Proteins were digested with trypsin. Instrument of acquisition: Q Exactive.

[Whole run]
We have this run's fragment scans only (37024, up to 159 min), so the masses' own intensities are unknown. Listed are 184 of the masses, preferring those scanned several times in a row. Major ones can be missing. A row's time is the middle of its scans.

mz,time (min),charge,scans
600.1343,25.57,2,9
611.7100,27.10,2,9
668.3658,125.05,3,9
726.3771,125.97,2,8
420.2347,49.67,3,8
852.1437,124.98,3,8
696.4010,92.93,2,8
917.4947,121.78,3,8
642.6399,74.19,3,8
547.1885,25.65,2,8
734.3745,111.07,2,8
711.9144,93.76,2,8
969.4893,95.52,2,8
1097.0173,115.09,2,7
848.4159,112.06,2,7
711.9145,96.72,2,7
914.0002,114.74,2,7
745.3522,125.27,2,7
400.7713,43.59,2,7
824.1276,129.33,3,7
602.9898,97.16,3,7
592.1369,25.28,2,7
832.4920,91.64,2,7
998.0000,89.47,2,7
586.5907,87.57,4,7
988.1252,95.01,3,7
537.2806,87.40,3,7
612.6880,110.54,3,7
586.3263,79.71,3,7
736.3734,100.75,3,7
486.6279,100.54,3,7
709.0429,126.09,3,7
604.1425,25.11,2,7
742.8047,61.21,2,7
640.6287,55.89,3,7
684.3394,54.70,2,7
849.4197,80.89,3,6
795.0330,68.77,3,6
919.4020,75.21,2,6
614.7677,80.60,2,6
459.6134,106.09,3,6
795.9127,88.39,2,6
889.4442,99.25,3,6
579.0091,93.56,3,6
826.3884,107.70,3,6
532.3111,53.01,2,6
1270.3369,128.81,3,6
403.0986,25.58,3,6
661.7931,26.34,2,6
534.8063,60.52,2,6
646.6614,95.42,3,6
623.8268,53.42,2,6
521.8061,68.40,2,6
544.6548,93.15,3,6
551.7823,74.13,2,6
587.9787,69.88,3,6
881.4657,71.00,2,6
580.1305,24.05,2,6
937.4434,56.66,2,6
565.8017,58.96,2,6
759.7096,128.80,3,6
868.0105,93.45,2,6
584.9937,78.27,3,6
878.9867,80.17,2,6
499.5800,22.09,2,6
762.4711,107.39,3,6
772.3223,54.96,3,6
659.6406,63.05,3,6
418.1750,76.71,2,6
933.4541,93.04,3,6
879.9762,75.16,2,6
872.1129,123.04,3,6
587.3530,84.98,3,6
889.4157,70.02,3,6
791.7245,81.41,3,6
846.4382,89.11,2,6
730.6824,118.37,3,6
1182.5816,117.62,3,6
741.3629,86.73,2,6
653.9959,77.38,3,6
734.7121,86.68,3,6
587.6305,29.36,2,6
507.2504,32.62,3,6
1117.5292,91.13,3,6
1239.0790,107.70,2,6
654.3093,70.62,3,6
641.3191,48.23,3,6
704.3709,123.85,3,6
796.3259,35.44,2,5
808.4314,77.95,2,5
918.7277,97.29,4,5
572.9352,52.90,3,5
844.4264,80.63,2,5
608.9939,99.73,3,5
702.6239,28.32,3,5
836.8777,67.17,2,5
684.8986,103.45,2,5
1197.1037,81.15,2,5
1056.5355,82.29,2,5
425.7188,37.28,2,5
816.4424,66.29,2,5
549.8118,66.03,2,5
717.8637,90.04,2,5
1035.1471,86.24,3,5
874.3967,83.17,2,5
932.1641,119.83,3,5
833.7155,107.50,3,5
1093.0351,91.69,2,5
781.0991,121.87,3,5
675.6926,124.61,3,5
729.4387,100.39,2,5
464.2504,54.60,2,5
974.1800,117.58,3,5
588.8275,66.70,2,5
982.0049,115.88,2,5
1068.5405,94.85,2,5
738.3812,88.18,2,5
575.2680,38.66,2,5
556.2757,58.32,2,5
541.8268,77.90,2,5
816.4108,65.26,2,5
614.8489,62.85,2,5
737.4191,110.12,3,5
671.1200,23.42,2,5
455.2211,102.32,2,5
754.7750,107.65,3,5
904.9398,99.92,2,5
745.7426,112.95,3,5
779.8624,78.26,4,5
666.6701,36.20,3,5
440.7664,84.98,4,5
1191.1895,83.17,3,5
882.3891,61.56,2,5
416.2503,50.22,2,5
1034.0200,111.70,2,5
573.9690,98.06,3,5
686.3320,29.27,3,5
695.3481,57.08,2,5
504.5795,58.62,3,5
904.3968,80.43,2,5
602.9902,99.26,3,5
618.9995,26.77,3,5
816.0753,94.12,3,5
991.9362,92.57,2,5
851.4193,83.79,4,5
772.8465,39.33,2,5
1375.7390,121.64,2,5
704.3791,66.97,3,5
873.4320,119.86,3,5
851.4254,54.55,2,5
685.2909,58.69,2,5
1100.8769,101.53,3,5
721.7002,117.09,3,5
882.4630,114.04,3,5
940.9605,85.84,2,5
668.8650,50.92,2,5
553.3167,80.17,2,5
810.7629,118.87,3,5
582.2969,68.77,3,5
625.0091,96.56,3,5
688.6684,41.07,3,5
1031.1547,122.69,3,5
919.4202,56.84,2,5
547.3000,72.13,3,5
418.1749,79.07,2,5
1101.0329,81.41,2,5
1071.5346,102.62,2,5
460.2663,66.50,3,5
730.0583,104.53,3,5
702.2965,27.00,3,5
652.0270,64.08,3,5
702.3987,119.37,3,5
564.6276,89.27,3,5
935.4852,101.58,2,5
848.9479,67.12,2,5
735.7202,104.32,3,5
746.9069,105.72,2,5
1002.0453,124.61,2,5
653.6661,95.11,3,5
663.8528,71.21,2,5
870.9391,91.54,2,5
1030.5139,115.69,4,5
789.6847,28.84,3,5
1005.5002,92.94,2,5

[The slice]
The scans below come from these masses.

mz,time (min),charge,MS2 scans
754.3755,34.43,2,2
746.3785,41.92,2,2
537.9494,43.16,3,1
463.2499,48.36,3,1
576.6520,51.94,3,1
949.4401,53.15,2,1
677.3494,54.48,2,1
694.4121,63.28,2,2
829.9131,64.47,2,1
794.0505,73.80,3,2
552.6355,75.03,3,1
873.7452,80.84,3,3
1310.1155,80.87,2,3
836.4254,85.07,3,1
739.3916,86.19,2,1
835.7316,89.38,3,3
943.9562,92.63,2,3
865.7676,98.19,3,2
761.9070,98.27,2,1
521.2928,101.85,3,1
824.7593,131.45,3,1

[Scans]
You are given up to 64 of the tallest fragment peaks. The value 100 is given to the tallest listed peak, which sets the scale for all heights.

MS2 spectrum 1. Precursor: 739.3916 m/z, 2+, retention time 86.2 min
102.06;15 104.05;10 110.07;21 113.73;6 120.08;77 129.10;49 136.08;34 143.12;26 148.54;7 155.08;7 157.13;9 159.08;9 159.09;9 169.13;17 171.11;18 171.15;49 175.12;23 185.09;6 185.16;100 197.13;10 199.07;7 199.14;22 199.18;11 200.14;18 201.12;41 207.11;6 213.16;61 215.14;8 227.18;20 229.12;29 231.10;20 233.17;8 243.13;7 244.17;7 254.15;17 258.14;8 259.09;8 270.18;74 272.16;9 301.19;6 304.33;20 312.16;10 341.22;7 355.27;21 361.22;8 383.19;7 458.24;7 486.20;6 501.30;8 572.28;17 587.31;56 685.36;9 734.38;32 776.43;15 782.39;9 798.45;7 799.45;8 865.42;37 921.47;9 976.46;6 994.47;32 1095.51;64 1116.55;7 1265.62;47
Call: LVGLTEMFPESVR (prob. 99%)
Fragment ions: 175.12 y1; 361.22 y3; 587.31 y5; 734.38 y6; 865.42 y7; 994.47 y8; 1095.51 y9; 1265.62 y11; 213.16 b2; 270.18 b3; 976.46 y8-H2O; 185.16 a2; 143.12 internal-GL-CO; 171.11 internal-GL; 197.13 internal-LT-H2O; 215.14 internal-LT; 231.10 internal-TE; 254.15 internal-GLT-H2O; 272.16 internal-GLT; 102.06 imm E; 104.05 imm M; 120.08 imm F

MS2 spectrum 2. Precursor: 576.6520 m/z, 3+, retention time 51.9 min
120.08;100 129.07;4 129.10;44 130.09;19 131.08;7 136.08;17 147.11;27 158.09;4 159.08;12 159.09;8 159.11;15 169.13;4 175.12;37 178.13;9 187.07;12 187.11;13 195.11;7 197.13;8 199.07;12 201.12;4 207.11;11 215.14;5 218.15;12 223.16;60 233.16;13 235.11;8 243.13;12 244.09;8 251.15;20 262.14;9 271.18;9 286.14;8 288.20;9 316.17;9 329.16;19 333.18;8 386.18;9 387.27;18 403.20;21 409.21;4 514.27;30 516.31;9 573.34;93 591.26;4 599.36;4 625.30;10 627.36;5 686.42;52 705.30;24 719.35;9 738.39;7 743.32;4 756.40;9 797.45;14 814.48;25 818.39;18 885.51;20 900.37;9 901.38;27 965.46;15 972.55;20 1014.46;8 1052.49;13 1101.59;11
Call: RGDGKIESAQLGEVLR (prob. 99%)
Fragment ions: 175.12 y1; 288.20 y2; 387.27 y3; 516.31 y4; 573.34 y5; 686.42 y6; 814.48 y7; 885.51 y8; 972.55 y9; 1101.59 y10; 329.16 b3; 386.18 b4; 514.27 b5; 627.36 b6; 756.40 b7; 158.09 y1-NH3; 271.18 y2-NH3; 797.45 y7-NH3; 738.39 b7-H2O; 599.36 a6; 286.14 internal-GEV

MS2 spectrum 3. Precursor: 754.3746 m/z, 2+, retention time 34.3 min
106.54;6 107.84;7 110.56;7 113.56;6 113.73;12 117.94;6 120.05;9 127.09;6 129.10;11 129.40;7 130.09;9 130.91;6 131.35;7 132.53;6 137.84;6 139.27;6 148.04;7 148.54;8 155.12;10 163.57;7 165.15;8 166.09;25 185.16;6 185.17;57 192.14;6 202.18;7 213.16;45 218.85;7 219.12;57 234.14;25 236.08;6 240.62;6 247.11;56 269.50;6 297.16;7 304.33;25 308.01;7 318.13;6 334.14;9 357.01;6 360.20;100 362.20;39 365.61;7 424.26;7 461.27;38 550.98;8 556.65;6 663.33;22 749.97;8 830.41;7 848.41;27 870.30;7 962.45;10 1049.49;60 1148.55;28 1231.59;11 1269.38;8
Call: IVM[Oxidation]VSNGQSDVGASK (prob. 99%)
Fragment ions: 234.14 y2; 362.20 y4; 461.27 y5; 663.33 y7; 848.41 y9; 962.45 y10; 1049.49 y11; 1148.55 y12; 213.16 b2; 360.20 b3; 129.10 y1-H2O; 130.09 y1-NH3; 1231.59 y13-CH4SO; 185.17 a2; 219.12 internal-VM[Oxidation]-CO; 247.11 internal-VM[Oxidation]; 334.14 internal-M[Oxidation]VS

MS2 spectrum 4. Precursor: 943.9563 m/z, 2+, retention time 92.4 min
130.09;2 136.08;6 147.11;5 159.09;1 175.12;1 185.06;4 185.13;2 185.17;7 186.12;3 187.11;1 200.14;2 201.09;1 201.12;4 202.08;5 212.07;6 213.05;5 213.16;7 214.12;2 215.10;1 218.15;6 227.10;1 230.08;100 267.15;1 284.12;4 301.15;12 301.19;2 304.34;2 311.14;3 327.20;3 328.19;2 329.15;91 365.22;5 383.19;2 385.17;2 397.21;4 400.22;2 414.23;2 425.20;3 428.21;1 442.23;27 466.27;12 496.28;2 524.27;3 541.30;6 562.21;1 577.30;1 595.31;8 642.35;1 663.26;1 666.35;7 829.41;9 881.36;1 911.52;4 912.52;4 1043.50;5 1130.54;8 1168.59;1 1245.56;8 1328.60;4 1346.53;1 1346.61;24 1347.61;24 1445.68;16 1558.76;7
Call: DNVLVTDSVDYAETFAK (prob. 99%)
Fragment ions: 147.11 y1; 218.15 y2; 365.22 y3; 466.27 y4; 595.31 y5; 666.35 y6; 829.41 y7; 1043.50 y9; 1130.54 y10; 1245.56 y11; 1346.61 y12; 1445.68 y13; 1558.76 y14; 230.08 b2; 329.15 b3; 442.23 b4; 541.30 b5; 642.35 b6; 130.09 y1-NH3; 200.14 y2-H2O; 201.12 y2-NH3; 577.30 y5-H2O; 1328.60 y12-H2O; 212.07 b2-H2O; 213.05 b2-NH3; 311.14 b3-H2O; 425.20 b4-NH3; 524.27 b5-NH3; 202.08 a2; 301.15 a3; 414.23 a4; 185.17 internal-VL-CO; 186.12 internal-NV-CO; 187.11 internal-SV; 201.09 internal-AE; 213.16 internal-VL; 214.12 internal-NV; 215.10 internal-VD; 327.20 internal-NVL; 136.08 imm Y; 1347.61 y12 iso1

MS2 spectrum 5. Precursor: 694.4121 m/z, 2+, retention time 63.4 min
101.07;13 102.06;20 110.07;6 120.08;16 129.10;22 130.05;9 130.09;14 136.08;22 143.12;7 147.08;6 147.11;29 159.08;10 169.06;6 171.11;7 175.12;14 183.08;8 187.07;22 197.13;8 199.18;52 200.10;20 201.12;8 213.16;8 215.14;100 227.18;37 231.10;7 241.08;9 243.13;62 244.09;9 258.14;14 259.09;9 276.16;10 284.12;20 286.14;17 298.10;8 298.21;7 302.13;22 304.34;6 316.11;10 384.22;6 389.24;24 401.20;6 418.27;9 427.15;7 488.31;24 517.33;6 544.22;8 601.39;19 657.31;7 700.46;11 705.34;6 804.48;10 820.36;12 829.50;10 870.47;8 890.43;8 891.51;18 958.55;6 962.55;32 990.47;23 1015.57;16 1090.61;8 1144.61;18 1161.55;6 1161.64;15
Call: ILAQASSSLVTGIK (prob. 99%)
Fragment ions: 147.11 y1; 418.27 y4; 517.33 y5; 804.48 y8; 891.51 y9; 962.55 y10; 1090.61 y11; 1161.64 y12; 227.18 b2; 298.21 b3; 129.10 y1-H2O; 130.09 y1-NH3; 1144.61 y12-NH3; 199.18 a2; 258.14 internal-VTG; 384.22 internal-LAQA; 101.07 imm Q

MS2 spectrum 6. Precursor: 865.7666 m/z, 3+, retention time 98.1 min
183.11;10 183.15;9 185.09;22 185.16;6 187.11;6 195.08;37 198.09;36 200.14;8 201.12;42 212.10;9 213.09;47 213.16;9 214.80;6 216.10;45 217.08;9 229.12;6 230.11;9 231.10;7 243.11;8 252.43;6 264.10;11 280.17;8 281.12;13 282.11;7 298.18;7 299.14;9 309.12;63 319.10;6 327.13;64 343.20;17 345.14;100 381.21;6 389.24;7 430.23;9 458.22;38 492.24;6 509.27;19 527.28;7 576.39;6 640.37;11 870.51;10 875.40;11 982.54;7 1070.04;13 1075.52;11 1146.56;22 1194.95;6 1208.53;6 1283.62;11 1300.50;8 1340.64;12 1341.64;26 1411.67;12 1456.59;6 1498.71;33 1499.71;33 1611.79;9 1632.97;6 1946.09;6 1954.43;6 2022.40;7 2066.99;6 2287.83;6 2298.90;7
Call: [Acetyl]-STNLPSITQLSAGHATVYENFFR (prob. 99%)
Fragment ions: 875.40 y6; 1075.52 y8; 1146.56 y9; 1283.62 y10; 1340.64 y11; 1411.67 y12; 1498.71 y13; 1611.79 y14; 231.10 b2; 345.14 b3; 458.22 b4; 213.09 b2-H2O; 327.13 b3-H2O; 430.23 a4; 198.09 internal-SAG-H2O; 216.10 internal-SAG; 280.17 internal-LPS-H2O; 298.18 internal-LPS; 343.20 internal-ITQ; 527.28 internal-PSITQ; 640.37 internal-PSITQL; 1499.71 y13 iso1

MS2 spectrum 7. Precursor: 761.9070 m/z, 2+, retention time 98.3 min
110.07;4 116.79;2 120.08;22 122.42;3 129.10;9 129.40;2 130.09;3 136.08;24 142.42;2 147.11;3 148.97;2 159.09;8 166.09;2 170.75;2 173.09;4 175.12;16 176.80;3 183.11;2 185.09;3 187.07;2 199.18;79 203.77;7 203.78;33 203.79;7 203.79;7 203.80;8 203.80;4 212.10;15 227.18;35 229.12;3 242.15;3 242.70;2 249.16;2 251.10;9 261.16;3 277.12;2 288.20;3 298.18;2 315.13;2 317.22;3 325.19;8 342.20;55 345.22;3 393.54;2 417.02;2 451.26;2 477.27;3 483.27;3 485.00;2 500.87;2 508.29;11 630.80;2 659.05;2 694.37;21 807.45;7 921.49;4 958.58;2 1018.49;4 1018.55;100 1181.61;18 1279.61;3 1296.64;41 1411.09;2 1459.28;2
Call: IIDYPNIWGYLR (prob. 99%)
Fragment ions: 175.12 y1; 288.20 y2; 451.26 y3; 508.29 y4; 694.37 y5; 807.45 y6; 921.49 y7; 1018.55 y8; 1181.61 y9; 1296.64 y10; 227.18 b2; 342.20 b3; 1279.61 y10-NH3; 199.18 a2; 212.10 internal-PN; 229.12 internal-ID; 325.19 internal-PNI; 136.08 imm Y; 159.09 imm W

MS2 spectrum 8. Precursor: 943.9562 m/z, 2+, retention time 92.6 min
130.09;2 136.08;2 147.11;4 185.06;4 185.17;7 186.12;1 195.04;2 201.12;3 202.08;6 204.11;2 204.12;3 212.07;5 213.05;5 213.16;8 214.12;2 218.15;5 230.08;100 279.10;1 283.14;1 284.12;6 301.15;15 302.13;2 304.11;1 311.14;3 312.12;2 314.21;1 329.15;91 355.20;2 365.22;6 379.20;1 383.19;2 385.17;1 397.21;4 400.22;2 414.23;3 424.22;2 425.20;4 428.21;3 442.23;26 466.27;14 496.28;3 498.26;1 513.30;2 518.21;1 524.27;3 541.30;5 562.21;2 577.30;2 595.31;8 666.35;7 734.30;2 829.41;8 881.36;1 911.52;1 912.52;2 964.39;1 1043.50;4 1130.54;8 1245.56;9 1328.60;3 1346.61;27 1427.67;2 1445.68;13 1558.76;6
The same precursor as scan 4 and at about the same time. Recurring here: scan 4's y6, y7, y9, y10, y11, y12, y13 and y14.
Call: DNVLVTDSVDYAETFAK (prob. 99%)
Fragment ions: 147.11 y1; 218.15 y2; 365.22 y3; 466.27 y4; 595.31 y5; 666.35 y6; 829.41 y7; 1043.50 y9; 1130.54 y10; 1245.56 y11; 1346.61 y12; 1445.68 y13; 1558.76 y14; 230.08 b2; 329.15 b3; 442.23 b4; 541.30 b5; 130.09 y1-NH3; 201.12 y2-NH3; 577.30 y5-H2O; 1328.60 y12-H2O; 1427.67 y13-H2O; 212.07 b2-H2O; 213.05 b2-NH3; 311.14 b3-H2O; 312.12 b3-NH3; 424.22 b4-H2O; 425.20 b4-NH3; 524.27 b5-NH3; 202.08 a2; 301.15 a3; 414.23 a4; 513.30 a5; 185.17 internal-VL-CO; 186.12 internal-NV-CO; 213.16 internal-VL; 214.12 internal-NV; 279.10 internal-DY; 284.12 internal-DSV-H2O; 302.13 internal-DSV; 304.11 internal-TDS; 314.21 internal-LVT; 136.08 imm Y

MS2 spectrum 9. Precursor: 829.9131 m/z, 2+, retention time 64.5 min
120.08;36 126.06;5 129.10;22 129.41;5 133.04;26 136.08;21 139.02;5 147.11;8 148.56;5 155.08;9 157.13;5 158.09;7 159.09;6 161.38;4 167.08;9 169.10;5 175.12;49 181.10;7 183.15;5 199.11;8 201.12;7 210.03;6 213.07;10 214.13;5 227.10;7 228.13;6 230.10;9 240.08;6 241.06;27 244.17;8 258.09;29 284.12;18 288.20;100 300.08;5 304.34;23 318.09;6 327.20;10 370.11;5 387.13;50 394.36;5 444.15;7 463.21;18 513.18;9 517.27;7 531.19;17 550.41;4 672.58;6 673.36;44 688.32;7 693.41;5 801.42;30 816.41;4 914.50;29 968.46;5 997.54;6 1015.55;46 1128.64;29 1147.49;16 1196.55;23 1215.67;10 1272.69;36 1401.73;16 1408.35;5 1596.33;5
Call: C[Carbamidomethyl]PEGSLTLQGVNDIR (prob. 99%)
Fragment ions: 175.12 y1; 288.20 y2; 517.27 y4; 673.36 y6; 801.42 y7; 914.50 y8; 1015.55 y9; 1128.64 y10; 1215.67 y11; 1272.69 y12; 1401.73 y13; 258.09 b2; 387.13 b3; 444.15 b4; 531.19 b5; 158.09 y1-NH3; 997.54 y9-H2O; 240.08 b2-H2O; 513.18 b5-H2O; 968.46 b9-H2O; 133.04 a1; 230.10 a2; 199.11 internal-PE-CO; 201.12 internal-SL; 227.10 internal-PE; 284.12 internal-PEG

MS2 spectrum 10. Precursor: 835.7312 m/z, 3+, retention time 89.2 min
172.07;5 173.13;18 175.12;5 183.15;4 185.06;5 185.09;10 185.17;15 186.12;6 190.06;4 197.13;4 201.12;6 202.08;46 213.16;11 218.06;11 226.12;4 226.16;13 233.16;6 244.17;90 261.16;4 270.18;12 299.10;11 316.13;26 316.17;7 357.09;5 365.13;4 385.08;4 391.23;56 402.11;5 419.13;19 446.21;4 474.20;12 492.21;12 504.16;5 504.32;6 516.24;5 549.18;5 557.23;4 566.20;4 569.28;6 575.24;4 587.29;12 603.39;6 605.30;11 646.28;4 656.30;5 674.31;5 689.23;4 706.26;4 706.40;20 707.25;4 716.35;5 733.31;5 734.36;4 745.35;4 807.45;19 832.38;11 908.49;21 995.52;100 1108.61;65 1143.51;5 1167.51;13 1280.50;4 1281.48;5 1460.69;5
Call: SNNCFSAGTTGSGNVISTTCVLFPK (prob. 99%)
Fragment ions: 244.17 y2; 391.23 y3; 504.32 y4; 603.39 y5; 706.40 y6; 807.45 y7; 908.49 y8; 995.52 y9; 1108.61 y10; 202.08 b2; 316.13 b3; 419.13 b4; 566.20 b5; 226.16 y2-H2O; 185.06 b2-NH3; 299.10 b3-NH3; 402.11 b4-NH3; 549.18 b5-NH3; 706.26 b7-H2O; 707.25 b7-NH3; 1280.50 b14-H2O; 1281.48 b14-NH3; 172.07 internal-GN; 173.13 internal-IS-CO; 185.17 internal-VI-CO; 190.06 internal-NC-CO; 201.12 internal-IS; 213.16 internal-VI; 218.06 internal-NC; 233.16 internal-LF-CO; 261.16 internal-LF; 316.17 internal-CVL; 365.13 internal-NCF

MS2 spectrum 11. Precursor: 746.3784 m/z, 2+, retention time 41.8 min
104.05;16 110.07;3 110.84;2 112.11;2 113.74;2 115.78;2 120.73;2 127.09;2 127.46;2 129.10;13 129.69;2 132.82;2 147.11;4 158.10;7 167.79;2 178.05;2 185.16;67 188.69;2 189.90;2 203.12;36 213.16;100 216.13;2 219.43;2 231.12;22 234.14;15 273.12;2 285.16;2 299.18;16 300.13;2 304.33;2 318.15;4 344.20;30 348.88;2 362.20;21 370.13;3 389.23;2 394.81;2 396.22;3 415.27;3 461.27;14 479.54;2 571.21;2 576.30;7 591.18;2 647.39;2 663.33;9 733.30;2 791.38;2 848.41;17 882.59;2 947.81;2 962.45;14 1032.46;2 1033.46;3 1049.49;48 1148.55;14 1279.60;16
Compared with scan 3, the neutral mass is about 15.99 Da lighter. Shared peaks include scan 3's y2, y4, y5, y7, y9, y10, y11 and y12. Moved by the same mass: that scan's b3 to 344.20.
Call: IVMVSNGQSDVGASK (prob. 99%)
Fragment ions: 147.11 y1; 234.14 y2; 362.20 y4; 461.27 y5; 576.30 y6; 663.33 y7; 791.38 y8; 848.41 y9; 962.45 y10; 1049.49 y11; 1148.55 y12; 1279.60 y13; 213.16 b2; 344.20 b3; 129.10 y1-H2O; 216.13 y2-H2O; 1032.46 y11-NH3; 185.16 a2; 203.12 internal-VM-CO; 231.12 internal-VM; 273.12 internal-GQS; 300.13 internal-NGQ; 318.15 internal-MVS; 104.05 imm M; 1033.46 y11-NH3 iso1

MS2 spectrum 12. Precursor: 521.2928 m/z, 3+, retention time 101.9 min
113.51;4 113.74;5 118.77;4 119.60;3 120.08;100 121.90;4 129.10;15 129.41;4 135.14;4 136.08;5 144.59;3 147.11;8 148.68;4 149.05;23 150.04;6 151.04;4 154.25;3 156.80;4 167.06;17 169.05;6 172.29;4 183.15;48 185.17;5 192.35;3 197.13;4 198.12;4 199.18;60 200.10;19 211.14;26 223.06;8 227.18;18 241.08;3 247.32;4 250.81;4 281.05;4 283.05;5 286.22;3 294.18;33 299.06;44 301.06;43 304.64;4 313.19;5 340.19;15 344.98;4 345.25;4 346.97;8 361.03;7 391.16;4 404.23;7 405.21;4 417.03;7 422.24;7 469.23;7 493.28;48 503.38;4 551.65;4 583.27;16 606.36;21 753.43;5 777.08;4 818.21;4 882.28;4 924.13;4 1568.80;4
Call: ILPLEENFLAQFK (prob. 99%)
Fragment ions: 147.11 y1; 294.18 y2; 422.24 y3; 493.28 y4; 606.36 y5; 753.43 y6; 227.18 b2; 129.10 y1-H2O; 404.23 y3-H2O; 405.21 y3-NH3; 199.18 a2; 313.19 internal-LAQ; 340.19 internal-PLE; 391.16 internal-ENF; 469.23 internal-PLEE; 583.27 internal-PLEEN; 120.08 imm F

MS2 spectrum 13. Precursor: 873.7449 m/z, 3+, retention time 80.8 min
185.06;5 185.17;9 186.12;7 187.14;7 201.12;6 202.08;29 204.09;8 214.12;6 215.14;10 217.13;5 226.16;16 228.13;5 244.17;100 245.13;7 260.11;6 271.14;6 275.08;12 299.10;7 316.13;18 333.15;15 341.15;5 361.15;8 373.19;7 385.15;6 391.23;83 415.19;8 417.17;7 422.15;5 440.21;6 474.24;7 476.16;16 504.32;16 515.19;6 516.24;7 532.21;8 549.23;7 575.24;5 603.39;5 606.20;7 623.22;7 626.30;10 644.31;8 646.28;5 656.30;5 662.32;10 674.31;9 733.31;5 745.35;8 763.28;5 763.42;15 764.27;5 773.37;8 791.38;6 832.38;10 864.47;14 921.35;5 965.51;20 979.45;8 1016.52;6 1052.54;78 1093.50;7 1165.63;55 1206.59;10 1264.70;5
Against scan 10, this peptide measures about 114.04 Da heavier. Shared peaks include that scan's b2, b3, y2, y3, y4 and y5.
Call: SNNC[Carbamidomethyl]FSAGTTGSGNVISTTC[Carbamidomethyl]VLFPK (prob. 99%)
Fragment ions: 244.17 y2; 391.23 y3; 504.32 y4; 603.39 y5; 763.42 y6; 864.47 y7; 965.51 y8; 1052.54 y9; 1165.63 y10; 1264.70 y11; 202.08 b2; 316.13 b3; 476.16 b4; 623.22 b5; 226.16 y2-H2O; 185.06 b2-NH3; 299.10 b3-NH3; 606.20 b5-NH3; 763.28 b7-H2O; 764.27 b7-NH3; 921.35 b9-H2O; 186.12 internal-NV-CO; 201.12 internal-IS; 214.12 internal-NV; 217.13 internal-FP-CO; 245.13 internal-FP; 260.11 internal-C[Carbamidomethyl]V; 271.14 internal-GNV; 275.08 internal-NC[Carbamidomethyl]; 361.15 internal-TC[Carbamidomethyl]V; 373.19 internal-C[Carbamidomethyl]VL; 422.15 internal-NC[Carbamidomethyl]F; 474.24 internal-TC[Carbamidomethyl]VL

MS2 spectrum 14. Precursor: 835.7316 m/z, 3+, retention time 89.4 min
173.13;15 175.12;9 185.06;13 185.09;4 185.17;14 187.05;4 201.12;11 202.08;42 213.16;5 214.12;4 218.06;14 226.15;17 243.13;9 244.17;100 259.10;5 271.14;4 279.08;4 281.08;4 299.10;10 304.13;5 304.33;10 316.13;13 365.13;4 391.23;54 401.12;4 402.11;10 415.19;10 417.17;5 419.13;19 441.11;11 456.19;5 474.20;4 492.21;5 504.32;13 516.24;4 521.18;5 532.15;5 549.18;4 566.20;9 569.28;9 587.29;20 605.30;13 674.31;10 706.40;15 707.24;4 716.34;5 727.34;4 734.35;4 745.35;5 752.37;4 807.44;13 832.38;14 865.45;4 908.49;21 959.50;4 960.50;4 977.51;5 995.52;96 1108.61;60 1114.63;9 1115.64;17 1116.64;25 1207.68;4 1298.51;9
The same precursor as scan 10 and at about the same time. Shared peaks include that scan's y2, y3, y4, y6, y7, y8, y9 and y10.
Call: SNNCFSAGTTGSGNVISTTCVLFPK (prob. 99%)
Fragment ions: 244.17 y2; 391.23 y3; 504.32 y4; 706.40 y6; 807.44 y7; 908.49 y8; 995.52 y9; 1108.61 y10; 1207.68 y11; 202.08 b2; 316.13 b3; 419.13 b4; 566.20 b5; 1298.51 b14; 226.15 y2-H2O; 977.51 y9-H2O; 185.06 b2-NH3; 299.10 b3-NH3; 401.12 b4-H2O; 402.11 b4-NH3; 549.18 b5-NH3; 707.24 b7-NH3; 173.13 internal-IS-CO; 185.17 internal-VI-CO; 201.12 internal-IS; 213.16 internal-VI; 214.12 internal-NV; 218.06 internal-NC; 259.10 internal-SGN; 271.14 internal-GNV; 304.13 internal-TCV; 365.13 internal-NCF

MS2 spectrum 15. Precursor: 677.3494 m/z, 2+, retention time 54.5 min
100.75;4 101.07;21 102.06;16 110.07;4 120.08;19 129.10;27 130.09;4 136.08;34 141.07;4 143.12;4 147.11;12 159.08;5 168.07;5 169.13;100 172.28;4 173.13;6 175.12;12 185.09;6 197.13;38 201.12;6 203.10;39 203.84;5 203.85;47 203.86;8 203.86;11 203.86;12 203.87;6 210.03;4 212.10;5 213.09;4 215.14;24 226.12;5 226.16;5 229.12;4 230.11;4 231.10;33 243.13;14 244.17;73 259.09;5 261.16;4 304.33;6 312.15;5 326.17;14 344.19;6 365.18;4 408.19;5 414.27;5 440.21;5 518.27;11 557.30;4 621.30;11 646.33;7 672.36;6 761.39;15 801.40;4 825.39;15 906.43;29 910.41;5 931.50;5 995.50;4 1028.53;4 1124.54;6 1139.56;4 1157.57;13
Call: PVENLEEEGLPK (prob. 99%)
Fragment ions: 147.11 y1; 244.17 y2; 414.27 y4; 672.36 y6; 801.40 y7; 1028.53 y9; 1157.57 y10; 197.13 b2; 326.17 b3; 440.21 b4; 129.10 y1-H2O; 130.09 y1-NH3; 226.16 y2-H2O; 1139.56 y10-H2O; 169.13 a2; 102.06 imm E

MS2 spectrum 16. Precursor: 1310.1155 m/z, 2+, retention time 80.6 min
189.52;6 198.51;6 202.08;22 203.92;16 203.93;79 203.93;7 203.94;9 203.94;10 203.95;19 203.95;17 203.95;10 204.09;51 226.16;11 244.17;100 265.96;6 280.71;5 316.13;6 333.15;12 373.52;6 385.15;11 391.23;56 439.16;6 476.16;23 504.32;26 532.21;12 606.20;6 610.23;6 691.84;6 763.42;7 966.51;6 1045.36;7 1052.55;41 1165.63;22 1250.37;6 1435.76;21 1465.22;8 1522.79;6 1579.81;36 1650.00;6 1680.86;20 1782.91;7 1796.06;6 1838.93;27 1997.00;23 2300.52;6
The same neutral mass as scan 13, in a different charge state and at about the same time. Shared peaks include scan 13's b3, b4, y2, y3, y4, y6, y9 and y10.
Call: SNNC[Carbamidomethyl]FSAGTTGSGNVISTTC[Carbamidomethyl]VLFPK (prob. 99%)
Fragment ions: 244.17 y2; 391.23 y3; 504.32 y4; 763.42 y6; 1052.55 y9; 1165.63 y10; 1435.76 y13; 1522.79 y14; 1579.81 y15; 1680.86 y16; 1838.93 y18; 1997.00 y20; 202.08 b2; 316.13 b3; 476.16 b4; 226.16 y2-H2O; 606.20 b5-NH3

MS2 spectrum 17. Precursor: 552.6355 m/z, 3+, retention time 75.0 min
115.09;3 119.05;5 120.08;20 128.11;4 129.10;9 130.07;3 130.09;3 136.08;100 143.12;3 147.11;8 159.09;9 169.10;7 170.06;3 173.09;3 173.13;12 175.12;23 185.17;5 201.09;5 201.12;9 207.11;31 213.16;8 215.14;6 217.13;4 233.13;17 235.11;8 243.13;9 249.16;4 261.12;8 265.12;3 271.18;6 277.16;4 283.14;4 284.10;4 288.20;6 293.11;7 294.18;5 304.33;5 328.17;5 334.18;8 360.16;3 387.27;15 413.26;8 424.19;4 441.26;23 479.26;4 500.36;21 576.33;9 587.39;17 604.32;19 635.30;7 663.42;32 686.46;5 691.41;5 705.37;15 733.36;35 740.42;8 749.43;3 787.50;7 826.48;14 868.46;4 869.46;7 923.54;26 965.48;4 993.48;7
Call: RNGIYEPYYLVIR (prob. 99%)
Fragment ions: 175.12 y1; 288.20 y2; 387.27 y3; 500.36 y4; 663.42 y5; 826.48 y6; 923.54 y7; 328.17 b3; 441.26 b4; 604.32 b5; 733.36 b6; 993.48 b8; 271.18 y2-NH3; 413.26 a4; 576.33 a5; 705.37 a6; 965.48 a8; 185.17 internal-LV-CO; 213.16 internal-LV; 233.13 internal-PY-CO; 249.16 internal-IY-CO; 261.12 internal-PY; 265.12 internal-YE-CO; 277.16 internal-IY; 293.11 internal-YE; 334.18 internal-GIY; 424.19 internal-PYY; 136.08 imm Y

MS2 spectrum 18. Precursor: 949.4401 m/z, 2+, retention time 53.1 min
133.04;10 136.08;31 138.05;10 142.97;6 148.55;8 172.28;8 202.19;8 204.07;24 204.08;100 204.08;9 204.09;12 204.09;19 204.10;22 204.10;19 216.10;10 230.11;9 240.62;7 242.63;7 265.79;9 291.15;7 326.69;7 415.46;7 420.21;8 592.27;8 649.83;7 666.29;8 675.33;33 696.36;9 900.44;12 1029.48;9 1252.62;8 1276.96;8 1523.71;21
Call: YGGPPPNWEGPAPGTGSEK (prob. 90%)
Fragment ions: 420.21 y4; 675.33 y7; 900.44 y10; 1029.48 y11; 1523.71 y15; 666.29 b7-NH3; 216.10 internal-GTG; 136.08 imm Y

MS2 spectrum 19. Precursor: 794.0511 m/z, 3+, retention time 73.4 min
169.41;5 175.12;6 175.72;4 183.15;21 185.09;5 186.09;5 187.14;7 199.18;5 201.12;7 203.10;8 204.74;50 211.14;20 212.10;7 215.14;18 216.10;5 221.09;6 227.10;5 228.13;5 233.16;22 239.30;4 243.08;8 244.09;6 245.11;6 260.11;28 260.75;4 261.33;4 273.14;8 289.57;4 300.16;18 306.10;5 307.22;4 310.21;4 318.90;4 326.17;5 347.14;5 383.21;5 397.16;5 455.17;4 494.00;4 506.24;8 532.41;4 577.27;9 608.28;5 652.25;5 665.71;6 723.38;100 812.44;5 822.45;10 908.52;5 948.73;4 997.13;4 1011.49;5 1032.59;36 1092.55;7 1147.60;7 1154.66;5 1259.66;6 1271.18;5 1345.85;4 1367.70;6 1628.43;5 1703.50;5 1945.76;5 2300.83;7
Call: MQSYGMTTIGYDPLVPAHEAAK (prob. 90%)
Fragment ions: 723.38 y7; 822.45 y8; 1032.59 y10; 1147.60 y11; 1367.70 y13; 260.11 b2; 347.14 b3; 201.12 y2-NH3; 243.08 b2-NH3; 310.21 internal-PLV; 326.17 internal-DPL; 506.24 internal-PAHEA; 577.27 internal-PAHEAA

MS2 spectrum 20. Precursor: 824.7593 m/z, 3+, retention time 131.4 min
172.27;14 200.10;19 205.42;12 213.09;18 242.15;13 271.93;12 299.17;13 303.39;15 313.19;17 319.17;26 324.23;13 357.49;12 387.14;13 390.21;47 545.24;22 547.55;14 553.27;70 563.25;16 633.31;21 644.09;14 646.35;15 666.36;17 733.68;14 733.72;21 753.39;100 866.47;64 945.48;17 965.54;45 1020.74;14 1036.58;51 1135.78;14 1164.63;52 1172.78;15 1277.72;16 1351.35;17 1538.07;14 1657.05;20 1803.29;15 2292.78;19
Call: ETFNAPAMYVAIQAVLSLYASGR (prob. 99%)
Fragment ions: 319.17 y3; 390.21 y4; 553.27 y5; 666.36 y6; 753.39 y7; 866.47 y8; 965.54 y9; 1036.58 y10; 1164.63 y11; 1277.72 y12; 563.25 b5; 213.09 b2-H2O; 545.24 b5-H2O; 200.10 internal-QA; 242.15 internal-IQ; 299.17 internal-QAV; 313.19 internal-AIQ; 633.31 internal-PAMYVA

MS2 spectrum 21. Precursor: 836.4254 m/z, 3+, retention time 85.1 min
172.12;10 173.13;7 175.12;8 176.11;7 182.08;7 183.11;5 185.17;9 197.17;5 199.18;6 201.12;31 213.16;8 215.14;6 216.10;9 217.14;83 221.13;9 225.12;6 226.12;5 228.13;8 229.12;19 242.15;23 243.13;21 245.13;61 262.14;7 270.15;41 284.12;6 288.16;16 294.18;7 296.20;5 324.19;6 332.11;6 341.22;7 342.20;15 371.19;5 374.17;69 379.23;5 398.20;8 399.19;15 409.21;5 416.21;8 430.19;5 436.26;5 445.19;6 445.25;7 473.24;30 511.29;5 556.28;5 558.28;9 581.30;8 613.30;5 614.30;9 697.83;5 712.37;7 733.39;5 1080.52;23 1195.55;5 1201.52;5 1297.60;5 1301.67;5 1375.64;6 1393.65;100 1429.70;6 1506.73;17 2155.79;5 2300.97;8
Call: MIEVLQSTVIPTDTFNHGFTTR (prob. 90%)
Fragment ions: 175.12 y1; 581.30 y5; 1080.52 y9; 1195.55 y10; 1393.65 y12; 1506.73 y13; 245.13 b2; 374.17 b3; 473.24 b4; 1375.64 y12-H2O; 217.14 a2; 445.25 a4; 173.13 internal-TV-CO; 183.11 internal-TV-H2O; 185.17 internal-VL-CO; 201.12 internal-TV; 213.16 internal-VL; 215.14 internal-IE-CO; 216.10 internal-QS; 225.12 internal-IE-H2O; 229.12 internal-EV; 242.15 internal-LQ; 243.13 internal-IE; 270.15 internal-STV-H2O; 288.16 internal-STV; 324.19 internal-IEV-H2O; 341.22 internal-VLQ; 342.20 internal-IEV; 416.21 internal-QSTV
Further peaks fit a co-eluting peptide: KLESDTAVIVGFFDK, 2+, precursor 834.95. Ions: 262.14 y2; 409.21 y3; 556.28 y4; 613.30 y5; 712.37 y6

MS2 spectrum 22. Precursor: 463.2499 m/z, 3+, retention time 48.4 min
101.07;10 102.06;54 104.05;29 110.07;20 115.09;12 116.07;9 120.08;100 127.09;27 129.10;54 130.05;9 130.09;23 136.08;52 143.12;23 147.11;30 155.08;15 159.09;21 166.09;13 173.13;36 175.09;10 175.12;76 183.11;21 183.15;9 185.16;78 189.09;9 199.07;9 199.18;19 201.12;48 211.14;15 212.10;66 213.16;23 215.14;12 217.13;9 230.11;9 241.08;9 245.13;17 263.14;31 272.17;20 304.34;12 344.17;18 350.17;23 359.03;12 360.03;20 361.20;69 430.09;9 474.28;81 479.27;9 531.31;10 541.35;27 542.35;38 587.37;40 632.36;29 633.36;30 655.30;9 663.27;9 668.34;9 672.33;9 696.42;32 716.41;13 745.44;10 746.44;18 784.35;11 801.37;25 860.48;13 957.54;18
Call: KREEEELIWR (prob. 99%)
Fragment ions: 175.12 y1; 361.20 y2; 474.28 y3; 587.37 y4; 716.41 y5; 672.33 b5; 801.37 b6; 344.17 y2-NH3; 655.30 b5-NH3; 784.35 b6-NH3; 102.06 imm E; 159.09 imm W

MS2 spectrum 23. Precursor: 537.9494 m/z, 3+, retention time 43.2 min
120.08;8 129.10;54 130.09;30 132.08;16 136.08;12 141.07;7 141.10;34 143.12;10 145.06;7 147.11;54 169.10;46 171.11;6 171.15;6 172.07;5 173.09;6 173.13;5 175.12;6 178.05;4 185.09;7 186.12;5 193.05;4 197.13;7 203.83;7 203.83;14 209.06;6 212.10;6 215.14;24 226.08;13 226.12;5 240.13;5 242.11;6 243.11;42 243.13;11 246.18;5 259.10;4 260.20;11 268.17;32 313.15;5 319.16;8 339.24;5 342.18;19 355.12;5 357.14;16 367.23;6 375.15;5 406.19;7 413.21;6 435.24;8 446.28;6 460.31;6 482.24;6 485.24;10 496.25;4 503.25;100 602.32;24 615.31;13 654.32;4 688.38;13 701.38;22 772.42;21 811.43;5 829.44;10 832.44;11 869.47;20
Call: NQVTAASAPAVVPSGDK (prob. 99%)
Fragment ions: 147.11 y1; 319.16 y3; 406.19 y4; 503.25 y5; 602.32 y6; 701.38 y7; 772.42 y8; 869.47 y9; 435.24 y9++; 243.11 b2; 342.18 b3; 129.10 y1-H2O; 130.09 y1-NH3; 485.24 y5-H2O; 226.08 b2-NH3; 496.25 b5-H2O; 654.32 b7-H2O; 141.10 internal-AP-CO; 143.12 internal-AV-CO; 145.06 internal-SG; 169.10 internal-AP; 171.11 internal-AV; 173.09 internal-TA; 185.09 internal-PS; 197.13 internal-VP; 240.13 internal-APA; 242.11 internal-PSG; 268.17 internal-PAV; 357.14 internal-PSGD; 367.23 internal-PAVV

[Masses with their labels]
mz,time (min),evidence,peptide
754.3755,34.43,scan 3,IVM[Oxidation]VSNGQSDVGASK
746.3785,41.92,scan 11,IVMVSNGQSDVGASK
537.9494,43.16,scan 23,NQVTAASAPAVVPSGDK
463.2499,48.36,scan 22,KREEEELIWR
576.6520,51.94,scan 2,RGDGKIESAQLGEVLR
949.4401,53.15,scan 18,YGGPPPNWEGPAPGTGSEK
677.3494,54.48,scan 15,PVENLEEEGLPK
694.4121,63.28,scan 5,ILAQASSSLVTGIK
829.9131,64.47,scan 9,C[Carbamidomethyl]PEGSLTLQGVNDIR
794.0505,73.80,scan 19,MQSYGMTTIGYDPLVPAHEAAK
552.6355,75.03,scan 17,RNGIYEPYYLVIR
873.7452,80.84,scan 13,SNNC[Carbamidomethyl]FSAGTTGSGNVISTTC[Carbamidomethyl]VLFPK
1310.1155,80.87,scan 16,SNNC[Carbamidomethyl]FSAGTTGSGNVISTTC[Carbamidomethyl]VLFPK
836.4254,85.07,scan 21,MIEVLQSTVIPTDTFNHGFTTR
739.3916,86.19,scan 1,LVGLTEMFPESVR
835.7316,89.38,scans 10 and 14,SNNCFSAGTTGSGNVISTTCVLFPK
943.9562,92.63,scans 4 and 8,DNVLVTDSVDYAETFAK
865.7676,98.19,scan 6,[Acetyl]-STNLPSITQLSAGHATVYENFFR
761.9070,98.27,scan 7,IIDYPNIWGYLR
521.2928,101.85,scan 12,ILPLEENFLAQFK
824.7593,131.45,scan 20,ETFNAPAMYVAIQAVLSLYASGR